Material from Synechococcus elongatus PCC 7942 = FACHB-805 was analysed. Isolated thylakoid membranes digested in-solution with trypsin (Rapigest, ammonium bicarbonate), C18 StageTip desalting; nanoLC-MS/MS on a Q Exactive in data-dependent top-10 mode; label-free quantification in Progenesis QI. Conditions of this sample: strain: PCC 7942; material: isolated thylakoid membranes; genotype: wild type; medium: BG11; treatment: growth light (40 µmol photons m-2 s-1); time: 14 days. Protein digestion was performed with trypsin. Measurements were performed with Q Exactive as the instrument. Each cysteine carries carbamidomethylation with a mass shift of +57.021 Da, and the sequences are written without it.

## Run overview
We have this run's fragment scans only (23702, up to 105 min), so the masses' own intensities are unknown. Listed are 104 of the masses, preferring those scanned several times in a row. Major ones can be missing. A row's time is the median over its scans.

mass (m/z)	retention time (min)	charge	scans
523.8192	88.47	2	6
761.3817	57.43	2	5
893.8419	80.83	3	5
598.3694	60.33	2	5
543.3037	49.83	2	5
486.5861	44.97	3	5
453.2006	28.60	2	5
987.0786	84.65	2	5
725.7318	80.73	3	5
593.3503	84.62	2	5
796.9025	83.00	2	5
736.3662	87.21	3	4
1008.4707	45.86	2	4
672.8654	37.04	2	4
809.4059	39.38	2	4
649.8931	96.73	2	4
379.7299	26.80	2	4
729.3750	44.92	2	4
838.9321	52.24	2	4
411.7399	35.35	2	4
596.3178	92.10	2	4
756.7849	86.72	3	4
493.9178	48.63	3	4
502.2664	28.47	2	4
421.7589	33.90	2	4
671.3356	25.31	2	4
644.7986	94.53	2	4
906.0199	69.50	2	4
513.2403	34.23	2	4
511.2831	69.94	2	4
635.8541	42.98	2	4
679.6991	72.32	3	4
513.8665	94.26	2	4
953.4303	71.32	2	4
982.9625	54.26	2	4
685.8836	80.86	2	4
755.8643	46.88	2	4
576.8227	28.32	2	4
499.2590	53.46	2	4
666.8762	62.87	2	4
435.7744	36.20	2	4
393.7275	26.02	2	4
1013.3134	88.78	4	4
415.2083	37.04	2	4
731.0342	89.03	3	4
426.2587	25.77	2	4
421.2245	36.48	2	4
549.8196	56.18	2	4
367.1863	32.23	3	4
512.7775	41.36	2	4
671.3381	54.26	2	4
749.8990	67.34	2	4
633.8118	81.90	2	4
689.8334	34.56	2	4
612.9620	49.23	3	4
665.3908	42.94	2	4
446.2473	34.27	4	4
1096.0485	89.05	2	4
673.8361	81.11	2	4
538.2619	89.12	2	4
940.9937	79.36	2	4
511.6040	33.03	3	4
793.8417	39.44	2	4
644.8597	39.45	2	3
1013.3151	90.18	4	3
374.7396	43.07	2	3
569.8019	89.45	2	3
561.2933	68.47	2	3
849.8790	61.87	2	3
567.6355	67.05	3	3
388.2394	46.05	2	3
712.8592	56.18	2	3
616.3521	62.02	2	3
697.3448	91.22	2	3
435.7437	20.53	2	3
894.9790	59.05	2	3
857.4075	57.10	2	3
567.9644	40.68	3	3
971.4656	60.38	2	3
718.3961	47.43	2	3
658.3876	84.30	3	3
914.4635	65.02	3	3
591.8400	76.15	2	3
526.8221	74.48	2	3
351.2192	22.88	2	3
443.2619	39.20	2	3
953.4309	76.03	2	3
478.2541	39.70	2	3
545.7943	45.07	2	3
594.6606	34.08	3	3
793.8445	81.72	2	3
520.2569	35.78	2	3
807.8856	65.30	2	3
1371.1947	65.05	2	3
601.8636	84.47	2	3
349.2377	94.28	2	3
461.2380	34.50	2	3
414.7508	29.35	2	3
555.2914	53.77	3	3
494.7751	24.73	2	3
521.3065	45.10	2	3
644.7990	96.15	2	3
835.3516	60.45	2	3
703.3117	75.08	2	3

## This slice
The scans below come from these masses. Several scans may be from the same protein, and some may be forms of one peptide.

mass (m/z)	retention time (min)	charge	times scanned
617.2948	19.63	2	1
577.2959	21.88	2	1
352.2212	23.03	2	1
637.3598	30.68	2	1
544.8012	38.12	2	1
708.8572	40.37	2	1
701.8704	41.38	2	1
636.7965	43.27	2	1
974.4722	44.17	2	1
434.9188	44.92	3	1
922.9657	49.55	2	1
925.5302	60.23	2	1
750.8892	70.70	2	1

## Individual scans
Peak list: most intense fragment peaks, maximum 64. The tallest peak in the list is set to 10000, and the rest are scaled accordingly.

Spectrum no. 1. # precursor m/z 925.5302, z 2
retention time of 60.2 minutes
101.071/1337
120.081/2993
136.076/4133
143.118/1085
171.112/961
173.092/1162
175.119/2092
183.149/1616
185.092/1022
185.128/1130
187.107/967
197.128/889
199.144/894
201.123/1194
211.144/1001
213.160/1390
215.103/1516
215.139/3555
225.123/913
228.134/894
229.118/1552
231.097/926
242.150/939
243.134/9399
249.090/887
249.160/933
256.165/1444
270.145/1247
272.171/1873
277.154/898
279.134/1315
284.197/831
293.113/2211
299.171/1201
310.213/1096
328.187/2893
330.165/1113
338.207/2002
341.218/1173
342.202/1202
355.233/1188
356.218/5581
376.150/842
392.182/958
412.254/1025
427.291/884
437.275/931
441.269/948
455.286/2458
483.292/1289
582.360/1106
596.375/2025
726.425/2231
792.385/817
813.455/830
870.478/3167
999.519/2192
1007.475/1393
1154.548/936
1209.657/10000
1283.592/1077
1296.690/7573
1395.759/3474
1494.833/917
Ranking: {"ELIVVSPIEGSPAAAAGIR": "90%"}
Source protein: Carboxyl-terminal-processing protease (Synpcc7942_0712, Q31QC5)
Assigned peaks: int GI-CO at 143.118, int GI at 171.112, y1 at 175.119, int PI-CO at 183.149, int SP at 185.092, int VS at 187.107, int VV at 199.144, int PI at 211.144, int IV at 213.160, a2 at 215.139, b2-H2O at 225.123, int AGI at 242.150, b2 at 243.134, b3-H2O at 338.207, b3 at 356.218, a4 at 427.291, b4-H2O at 437.275, b4 at 455.286, y8 at 726.425, y9 at 813.455, y10 at 870.478, y11 at 999.519, y13 at 1209.657, y14 at 1296.690, y15 at 1395.759, y16 at 1494.833

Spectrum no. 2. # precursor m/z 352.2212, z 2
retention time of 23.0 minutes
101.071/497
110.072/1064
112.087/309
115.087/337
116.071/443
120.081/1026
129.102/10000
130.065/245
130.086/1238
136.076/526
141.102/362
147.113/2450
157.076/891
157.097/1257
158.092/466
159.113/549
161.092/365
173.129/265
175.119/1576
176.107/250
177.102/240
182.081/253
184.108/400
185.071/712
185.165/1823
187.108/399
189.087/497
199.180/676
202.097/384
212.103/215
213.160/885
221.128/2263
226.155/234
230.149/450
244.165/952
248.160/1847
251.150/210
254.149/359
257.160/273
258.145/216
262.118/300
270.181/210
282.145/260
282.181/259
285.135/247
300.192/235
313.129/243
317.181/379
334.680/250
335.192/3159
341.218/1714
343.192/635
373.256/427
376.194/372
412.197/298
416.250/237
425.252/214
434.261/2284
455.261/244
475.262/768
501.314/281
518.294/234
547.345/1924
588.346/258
Ranking: {"GVIVSTK": "98%"}
Source protein: Carboxyl-terminal-processing protease (Synpcc7942_0712, Q31QC5)
Assigned peaks: a2 at 129.102, y1-NH3 at 130.086, y1 at 147.113, b2 at 157.097, int VS-CO at 159.113, int ST-CO at 161.092, int VI-CO at 185.165, int VS at 187.108, int ST at 189.087, int VI at 213.160, y2-H2O at 230.149, y2 at 248.160, b3 at 270.181, int IVS-H2O at 282.181, int IVS at 300.192, y3-H2O at 317.181, y3 at 335.192, y4-H2O at 416.250, y4 at 434.261, y5 at 547.345

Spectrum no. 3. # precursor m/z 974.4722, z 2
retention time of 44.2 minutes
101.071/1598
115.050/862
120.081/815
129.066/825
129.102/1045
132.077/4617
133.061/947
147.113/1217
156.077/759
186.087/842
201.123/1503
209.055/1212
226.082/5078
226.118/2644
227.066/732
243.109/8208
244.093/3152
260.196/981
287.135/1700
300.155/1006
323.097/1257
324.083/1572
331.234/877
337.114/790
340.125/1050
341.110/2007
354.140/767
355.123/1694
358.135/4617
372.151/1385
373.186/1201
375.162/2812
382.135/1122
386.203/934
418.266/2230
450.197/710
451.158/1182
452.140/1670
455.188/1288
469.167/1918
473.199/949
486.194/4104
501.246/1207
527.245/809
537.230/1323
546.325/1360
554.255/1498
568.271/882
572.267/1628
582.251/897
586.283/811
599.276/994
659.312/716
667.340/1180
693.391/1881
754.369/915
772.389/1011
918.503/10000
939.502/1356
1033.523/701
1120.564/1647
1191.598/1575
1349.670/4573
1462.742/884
Ranking: {"NQDQIGTASDPQFQSALK": "99%"}
Source protein: Carboxyl-terminal-processing protease (Synpcc7942_0712, Q31QC5)
Assigned peaks: imm Q at 101.071, imm F at 120.081, y1-H2O at 129.102, y1 at 147.113, b2-NH3 at 226.082, int PQ at 226.118, b2 at 243.109, int QD at 244.093, y2 at 260.196, int QSA at 287.135, y3 at 331.234, b3-H2O at 340.125, b3-NH3 at 341.110, b3 at 358.135, int QDQ at 372.151, int PQF at 373.186, y4 at 418.266, b4-NH3 at 469.167, b4 at 486.194, int PQFQ at 501.246, y5 at 546.325, b5-NH3 at 582.251, b5 at 599.276, int PQFQSA at 659.312, y6 at 693.391, y8 at 918.503, y9 at 1033.523, y10 at 1120.564, y11 at 1191.598, y13 at 1349.670, y14 at 1462.742

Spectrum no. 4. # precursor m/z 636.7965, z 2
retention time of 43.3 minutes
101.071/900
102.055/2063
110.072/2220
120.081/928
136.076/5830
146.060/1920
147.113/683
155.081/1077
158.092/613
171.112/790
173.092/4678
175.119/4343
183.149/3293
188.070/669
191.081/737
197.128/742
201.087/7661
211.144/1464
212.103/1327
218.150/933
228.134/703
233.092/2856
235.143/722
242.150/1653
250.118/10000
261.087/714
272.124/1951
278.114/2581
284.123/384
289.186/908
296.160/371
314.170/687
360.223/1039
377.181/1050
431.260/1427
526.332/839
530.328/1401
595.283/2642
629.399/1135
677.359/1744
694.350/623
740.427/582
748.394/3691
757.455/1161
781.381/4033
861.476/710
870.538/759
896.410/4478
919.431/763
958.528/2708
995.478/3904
Ranking: {"NYVDSVGTFDR": "98%"}
Source protein: Carboxyl-terminal-processing protease (Synpcc7942_0712, Q31QC5)
Assigned peaks: imm F at 120.081, imm Y at 136.076, y1-NH3 at 158.092, y1 at 175.119, a2 at 250.118, b2-NH3 at 261.087, b2 at 278.114, b3 at 377.181, y5 at 595.283, y6 at 694.350, y7 at 781.381, y8 at 896.410, y9 at 995.478

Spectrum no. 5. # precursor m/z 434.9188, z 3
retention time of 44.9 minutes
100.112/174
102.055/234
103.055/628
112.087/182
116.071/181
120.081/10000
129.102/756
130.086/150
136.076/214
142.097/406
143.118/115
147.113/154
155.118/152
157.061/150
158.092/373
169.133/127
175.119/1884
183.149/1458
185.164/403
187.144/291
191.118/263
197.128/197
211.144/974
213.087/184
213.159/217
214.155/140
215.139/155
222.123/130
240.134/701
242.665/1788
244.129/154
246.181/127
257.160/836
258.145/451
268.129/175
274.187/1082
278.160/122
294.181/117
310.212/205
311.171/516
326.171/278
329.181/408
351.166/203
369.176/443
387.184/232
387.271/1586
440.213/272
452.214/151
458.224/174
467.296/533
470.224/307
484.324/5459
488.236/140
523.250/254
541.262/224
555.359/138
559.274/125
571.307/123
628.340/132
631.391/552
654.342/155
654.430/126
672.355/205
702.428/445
Ranking: {"EKETIAFPIVR": "99%"}
Source protein: Carboxyl-terminal-processing protease (Synpcc7942_0712, Q31QC5)
Assigned peaks: a1 at 102.055, imm R-NH3 at 112.087, imm F at 120.081, y1-NH3 at 158.092, y1 at 175.119, int PI-CO at 183.149, int IV-CO at 185.164, int TI-CO at 187.144, int TI-H2O at 197.128, int PI at 211.144, int IV at 213.159, int TI at 215.139, b2-H2O at 240.134, y4^2 at 242.665, y2-NH3 at 257.160, b2 at 258.145, y2 at 274.187, int PIV at 310.212, b3-H2O at 369.176, b3 at 387.184, y3 at 387.271, y4-NH3 at 467.296, b4-H2O at 470.224, y4 at 484.324, b4 at 488.236, y5 at 631.391, b6-H2O at 654.342, b6 at 672.355, y6 at 702.428

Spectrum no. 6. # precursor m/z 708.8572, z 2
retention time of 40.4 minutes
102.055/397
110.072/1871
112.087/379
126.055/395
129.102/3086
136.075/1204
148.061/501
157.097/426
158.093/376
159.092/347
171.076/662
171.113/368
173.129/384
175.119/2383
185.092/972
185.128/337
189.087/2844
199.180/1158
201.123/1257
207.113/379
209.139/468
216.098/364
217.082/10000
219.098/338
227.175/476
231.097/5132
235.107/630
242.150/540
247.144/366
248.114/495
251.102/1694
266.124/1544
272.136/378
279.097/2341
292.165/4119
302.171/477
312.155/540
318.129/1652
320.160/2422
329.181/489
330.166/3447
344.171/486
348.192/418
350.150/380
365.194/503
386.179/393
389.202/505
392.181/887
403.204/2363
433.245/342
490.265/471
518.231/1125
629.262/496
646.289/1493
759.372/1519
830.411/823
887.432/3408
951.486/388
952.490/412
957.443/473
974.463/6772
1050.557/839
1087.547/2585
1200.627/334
Ranking: {"SEILSGALQDNNR": "99%"}
Source protein: Carboxyl-terminal-processing protease (Synpcc7942_0712, Q31QC5)
Assigned peaks: imm E at 102.055, imm R-NH3 at 112.087, y1-NH3 at 158.093, int LS-CO at 173.129, y1 at 175.119, int AL at 185.128, a2 at 189.087, int IL-CO at 199.180, int LS at 201.123, int SGA at 216.098, b2 at 217.082, int IL at 227.175, int LQ at 242.150, y2-NH3 at 272.136, a3 at 302.171, b3-H2O at 312.155, int LSGA at 329.181, b3 at 330.166, y3-NH3 at 386.179, y3 at 403.204, y4 at 518.231, y5-NH3 at 629.262, y5 at 646.289, y6 at 759.372, y7 at 830.411, y8 at 887.432, y9-NH3 at 957.443, y9 at 974.463, y10 at 1087.547, y11 at 1200.627

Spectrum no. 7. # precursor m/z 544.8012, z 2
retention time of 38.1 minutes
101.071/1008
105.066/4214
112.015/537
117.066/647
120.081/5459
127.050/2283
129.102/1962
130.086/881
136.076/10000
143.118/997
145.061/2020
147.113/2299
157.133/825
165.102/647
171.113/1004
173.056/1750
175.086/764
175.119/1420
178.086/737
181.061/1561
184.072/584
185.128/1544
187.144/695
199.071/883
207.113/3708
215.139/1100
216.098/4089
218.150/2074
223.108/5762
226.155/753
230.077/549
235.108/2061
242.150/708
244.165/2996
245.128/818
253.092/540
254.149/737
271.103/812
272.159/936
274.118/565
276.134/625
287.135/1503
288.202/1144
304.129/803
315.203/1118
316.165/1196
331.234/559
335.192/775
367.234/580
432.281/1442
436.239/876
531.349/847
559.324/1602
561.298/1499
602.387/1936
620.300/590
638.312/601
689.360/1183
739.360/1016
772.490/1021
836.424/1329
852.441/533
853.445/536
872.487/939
Ranking: {"GDGSGLAVTIAK": "99%"}
Source protein: Carboxyl-terminal-processing protease (Synpcc7942_0712, Q31QC5)
Assigned peaks: y1-H2O at 129.102, y1-NH3 at 130.086, a2 at 145.061, y1 at 147.113, b2 at 173.056, y2 at 218.150, b3 at 230.077, y3 at 331.234, y4 at 432.281, y5 at 531.349, y6 at 602.387, y8 at 772.490, b10-H2O at 853.445

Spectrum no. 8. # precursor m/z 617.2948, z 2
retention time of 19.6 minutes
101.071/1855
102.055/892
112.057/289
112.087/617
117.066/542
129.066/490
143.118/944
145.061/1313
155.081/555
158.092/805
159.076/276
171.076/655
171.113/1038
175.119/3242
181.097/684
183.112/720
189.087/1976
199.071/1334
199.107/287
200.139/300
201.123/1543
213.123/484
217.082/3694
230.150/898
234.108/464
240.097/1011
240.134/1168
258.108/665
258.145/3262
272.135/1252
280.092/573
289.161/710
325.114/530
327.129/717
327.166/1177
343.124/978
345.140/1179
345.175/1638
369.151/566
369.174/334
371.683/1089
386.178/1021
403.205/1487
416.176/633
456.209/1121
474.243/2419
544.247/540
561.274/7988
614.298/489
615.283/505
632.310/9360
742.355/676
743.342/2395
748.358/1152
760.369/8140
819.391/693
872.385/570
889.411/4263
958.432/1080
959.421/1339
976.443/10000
Ranking: {"SGISEQASANNR": "99%"}
Source protein: Carboxyl-terminal-processing protease (Synpcc7942_0712, Q31QC5)
Assigned peaks: imm Q at 101.071, imm E at 102.055, imm R-NH3 at 112.087, a2 at 117.066, int GI-CO at 143.118, b2 at 145.061, y1-NH3 at 158.092, int AS at 159.076, int GI at 171.113, y1 at 175.119, int IS-H2O at 183.112, int SE-CO at 189.087, int SE-H2O at 199.071, int IS at 201.123, int SE at 217.082, a3 at 230.150, int EQ-H2O at 240.097, b3-H2O at 240.134, int EQ at 258.108, b3 at 258.145, y2-NH3 at 272.135, y2 at 289.161, int SEQ-H2O at 327.129, b4-H2O at 327.166, int SEQ at 345.140, b4 at 345.175, y7-H2O^2 at 371.683, y3-NH3 at 386.178, y3 at 403.205, int SEQA at 416.176, b5-H2O at 456.209, y4 at 474.243, y5-NH3 at 544.247, y5 at 561.274, y6-H2O at 614.298, y6-NH3 at 615.283, y6 at 632.310, y7-H2O at 742.355, y7-NH3 at 743.342, y7 at 760.369, y8-NH3 at 872.385, y8 at 889.411, y9-H2O at 958.432, y9-NH3 at 959.421, y9 at 976.443

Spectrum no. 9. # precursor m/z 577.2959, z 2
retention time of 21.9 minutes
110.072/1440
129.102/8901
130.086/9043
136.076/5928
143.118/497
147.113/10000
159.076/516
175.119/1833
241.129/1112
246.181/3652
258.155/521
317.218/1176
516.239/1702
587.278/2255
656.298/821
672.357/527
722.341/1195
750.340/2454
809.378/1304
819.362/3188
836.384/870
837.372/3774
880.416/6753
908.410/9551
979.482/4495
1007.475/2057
Ranking: {"TREEAYSAVK": "99%"}
Source protein: Carboxyl-terminal-processing protease (Synpcc7942_0712, Q31QC5)
Assigned peaks: y1-H2O at 129.102, y1-NH3 at 130.086, imm Y at 136.076, y1 at 147.113, int SA at 159.076, b2-NH3 at 241.129, y2 at 246.181, b2 at 258.155, y3 at 317.218, b4 at 516.239, b5 at 587.278, a6 at 722.341, b6 at 750.340, a7 at 809.378, b7-H2O at 819.362, b7 at 837.372, a8 at 880.416, b8 at 908.410, a9 at 979.482, b9 at 1007.475

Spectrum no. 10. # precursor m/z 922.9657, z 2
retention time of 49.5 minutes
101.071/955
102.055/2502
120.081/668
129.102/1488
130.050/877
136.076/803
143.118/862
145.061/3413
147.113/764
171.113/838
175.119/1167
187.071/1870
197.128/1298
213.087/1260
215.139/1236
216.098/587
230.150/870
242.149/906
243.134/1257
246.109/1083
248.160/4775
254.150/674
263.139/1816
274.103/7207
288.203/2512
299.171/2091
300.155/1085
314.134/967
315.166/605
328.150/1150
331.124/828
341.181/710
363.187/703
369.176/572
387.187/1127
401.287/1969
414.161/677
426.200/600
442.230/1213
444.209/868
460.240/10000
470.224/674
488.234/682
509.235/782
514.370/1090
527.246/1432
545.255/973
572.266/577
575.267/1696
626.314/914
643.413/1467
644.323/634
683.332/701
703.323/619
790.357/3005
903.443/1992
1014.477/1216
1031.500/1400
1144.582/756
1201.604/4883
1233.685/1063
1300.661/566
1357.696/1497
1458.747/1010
Ranking: {"SGELTGVGIQLSQDPDTK": "99%"}
Source protein: Carboxyl-terminal-processing protease (Synpcc7942_0712, Q31QC5)
Assigned peaks: imm Q at 101.071, imm E at 102.055, y1-H2O at 129.102, int GI-CO at 143.118, b2 at 145.061, y1 at 147.113, int GI at 171.113, int GE at 187.071, int LT-H2O at 197.128, int DP at 213.087, int LT at 215.139, int SQ at 216.098, y2-H2O at 230.150, int IQ at 242.149, int EL at 243.134, a3 at 246.109, y2 at 248.160, b3 at 274.103, int GIQ at 299.171, int GEL at 300.155, int PDT at 314.134, int TGVG at 315.166, int SQD at 331.124, y3 at 363.187, b4-H2O at 369.176, b4 at 387.187, y4-H2O at 442.230, int LSQD at 444.209, y4 at 460.240, b5-H2O at 470.224, b5 at 488.234, b6-H2O at 527.246, b6 at 545.255, y5 at 575.267, b7-H2O at 626.314, b7 at 644.323, b8-H2O at 683.332, y6 at 703.323, y7 at 790.357, y8 at 903.443, y9-NH3 at 1014.477, y9 at 1031.500, y10 at 1144.582, y11 at 1201.604, y13 at 1357.696, y14 at 1458.747

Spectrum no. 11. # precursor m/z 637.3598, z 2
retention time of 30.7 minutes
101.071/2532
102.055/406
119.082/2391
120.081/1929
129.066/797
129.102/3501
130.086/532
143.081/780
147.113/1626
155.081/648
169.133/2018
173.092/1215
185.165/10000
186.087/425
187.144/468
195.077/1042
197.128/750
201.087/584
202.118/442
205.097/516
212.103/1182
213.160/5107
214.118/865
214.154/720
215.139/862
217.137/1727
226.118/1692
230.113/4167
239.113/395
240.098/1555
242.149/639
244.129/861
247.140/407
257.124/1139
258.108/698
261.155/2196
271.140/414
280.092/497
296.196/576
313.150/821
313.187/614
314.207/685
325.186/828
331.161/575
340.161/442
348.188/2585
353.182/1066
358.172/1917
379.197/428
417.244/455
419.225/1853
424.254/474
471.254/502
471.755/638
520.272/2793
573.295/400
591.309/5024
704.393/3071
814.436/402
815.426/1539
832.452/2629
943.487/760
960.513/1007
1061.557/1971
Ranking: {"VLTQQIATASNK": "99%"}
Source protein: Carboxyl-terminal-processing protease (Synpcc7942_0712, Q31QC5)
Assigned peaks: imm Q at 101.071, y1-H2O at 129.102, y1-NH3 at 130.086, y1 at 147.113, int AT-H2O at 155.081, int AT at 173.092, a2 at 185.165, int LT-CO at 187.144, int LT-H2O at 197.128, int TQ-CO at 202.118, int TQ-H2O at 212.103, b2 at 213.160, int QI-CO at 214.154, int LT at 215.139, int TQ at 230.113, int QI at 242.149, y2-NH3 at 244.129, int QQ at 257.124, y2 at 261.155, b3-H2O at 296.196, int QIA at 313.187, b3 at 314.207, y3-NH3 at 331.161, int TQQ-H2O at 340.161, y3 at 348.188, int TQQ at 358.172, y4 at 419.225, b4-H2O at 424.254, int LTQQ at 471.254, y9-H2O^2 at 471.755, y5 at 520.272, y6-H2O at 573.295, y6 at 591.309, y7 at 704.393, y8-H2O at 814.436, y8-NH3 at 815.426, y8 at 832.452, y9-NH3 at 943.487, y9 at 960.513, y10 at 1061.557

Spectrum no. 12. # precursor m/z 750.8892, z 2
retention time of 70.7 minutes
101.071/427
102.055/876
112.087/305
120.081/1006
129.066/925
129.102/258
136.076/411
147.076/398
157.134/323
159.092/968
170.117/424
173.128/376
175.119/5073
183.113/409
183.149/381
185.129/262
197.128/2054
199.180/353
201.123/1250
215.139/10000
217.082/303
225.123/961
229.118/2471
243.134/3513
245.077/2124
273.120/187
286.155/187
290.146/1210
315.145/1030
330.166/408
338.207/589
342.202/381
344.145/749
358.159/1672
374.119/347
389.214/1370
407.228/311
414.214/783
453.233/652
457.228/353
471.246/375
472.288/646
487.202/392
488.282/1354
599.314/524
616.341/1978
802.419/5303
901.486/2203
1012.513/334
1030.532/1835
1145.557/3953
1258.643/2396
Ranking: {"EIIDEVWQVVDR": "99%"}
Source protein: Carboxyl-terminal-processing protease (Synpcc7942_0712, Q31QC5)
Assigned peaks: imm Q at 101.071, a1 at 102.055, imm R-NH3 at 112.087, imm W at 159.092, y1 at 175.119, int ID-CO at 201.123, a2 at 215.139, int DE-CO at 217.082, b2-H2O at 225.123, int ID at 229.118, b2 at 243.134, int DE at 245.077, y2-NH3 at 273.120, int VW at 286.155, y2 at 290.146, int WQ at 315.145, b3-H2O at 338.207, int IID at 342.202, int DEV at 344.145, int IDE at 358.159, y3 at 389.214, int VWQ at 414.214, b4-H2O at 453.233, int IDEV at 457.228, b4 at 471.246, y4 at 488.282, y5-NH3 at 599.314, y5 at 616.341, y6 at 802.419, y7 at 901.486, y8-H2O at 1012.513, y8 at 1030.532, y9 at 1145.557, y10 at 1258.643

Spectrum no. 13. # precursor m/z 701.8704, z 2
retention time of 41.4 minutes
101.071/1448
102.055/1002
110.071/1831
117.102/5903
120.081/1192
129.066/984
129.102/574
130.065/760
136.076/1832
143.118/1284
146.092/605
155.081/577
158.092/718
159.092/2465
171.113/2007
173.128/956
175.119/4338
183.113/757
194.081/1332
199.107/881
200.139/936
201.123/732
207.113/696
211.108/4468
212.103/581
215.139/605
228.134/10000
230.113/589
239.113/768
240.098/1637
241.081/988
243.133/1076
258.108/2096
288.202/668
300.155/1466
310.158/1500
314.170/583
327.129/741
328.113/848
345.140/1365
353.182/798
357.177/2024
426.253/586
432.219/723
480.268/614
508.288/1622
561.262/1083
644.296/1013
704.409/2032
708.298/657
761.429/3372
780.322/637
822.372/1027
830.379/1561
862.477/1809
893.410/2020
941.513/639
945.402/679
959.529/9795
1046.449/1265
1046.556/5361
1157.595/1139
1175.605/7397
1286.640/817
Ranking: {"VQESPTGPVGYIR": "99%"}
Source protein: Carboxyl-terminal-processing protease (Synpcc7942_0712, Q31QC5)
Assigned peaks: imm Q at 101.071, imm E at 102.055, imm Y at 136.076, int GP at 155.081, y1-NH3 at 158.092, y1 at 175.119, int PT at 199.107, a2 at 200.139, b2-NH3 at 211.108, b2 at 228.134, int QE-CO at 230.113, int QE-H2O at 240.098, int QE at 258.108, y2 at 288.202, int QES-H2O at 327.129, int QES at 345.140, int PTGP at 353.182, b3 at 357.177, y9^2 at 480.268, y4 at 508.288, y6 at 704.409, y7 at 761.429, y8 at 862.477, y9-H2O at 941.513, y9 at 959.529, y10 at 1046.556, y11-H2O at 1157.595, y11 at 1175.605, y12-NH3 at 1286.640
Probable second peptide in the scan: IGEVHDGNAVTDWM[+15.9949]EQER (3+, m/z 701.31): b2 at 171.113, b3 at 300.155, y3 at 432.219, y4 at 561.262, y5 at 708.298, b8 at 822.372, b9 at 893.410

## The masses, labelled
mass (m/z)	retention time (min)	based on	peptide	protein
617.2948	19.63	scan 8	SGISEQASANNR	Carboxyl-terminal-processing protease (Q31QC5)
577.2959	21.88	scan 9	TREEAYSAVK	Carboxyl-terminal-processing protease (Q31QC5)
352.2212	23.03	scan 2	GVIVSTK	Carboxyl-terminal-processing protease (Q31QC5)
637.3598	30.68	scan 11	VLTQQIATASNK	Carboxyl-terminal-processing protease (Q31QC5)
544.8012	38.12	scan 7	GDGSGLAVTIAK	Carboxyl-terminal-processing protease (Q31QC5)
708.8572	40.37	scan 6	SEILSGALQDNNR	Carboxyl-terminal-processing protease (Q31QC5)
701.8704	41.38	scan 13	VQESPTGPVGYIR	Carboxyl-terminal-processing protease (Q31QC5)
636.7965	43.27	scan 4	NYVDSVGTFDR	Carboxyl-terminal-processing protease (Q31QC5)
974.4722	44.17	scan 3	NQDQIGTASDPQFQSALK	Carboxyl-terminal-processing protease (Q31QC5)
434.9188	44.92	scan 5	EKETIAFPIVR	Carboxyl-terminal-processing protease (Q31QC5)
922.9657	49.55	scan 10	SGELTGVGIQLSQDPDTK	Carboxyl-terminal-processing protease (Q31QC5)
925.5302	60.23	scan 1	ELIVVSPIEGSPAAAAGIR	Carboxyl-terminal-processing protease (Q31QC5)
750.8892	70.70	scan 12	EIIDEVWQVVDR	Carboxyl-terminal-processing protease (Q31QC5)

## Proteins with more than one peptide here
- Scans 1, 2, 3, 4, 5, 6, 7, 8, 9, 10, 11, 12 and 13: 13 peptides of Carboxyl-terminal-processing protease (Synpcc7942_0712, Q31QC5). These scans cover residues 42-64, 81-90, 117-153, 193-203, 215-227, 280-286, 289-300, 319-331, 352-363 and 396-425 of its 425 residues.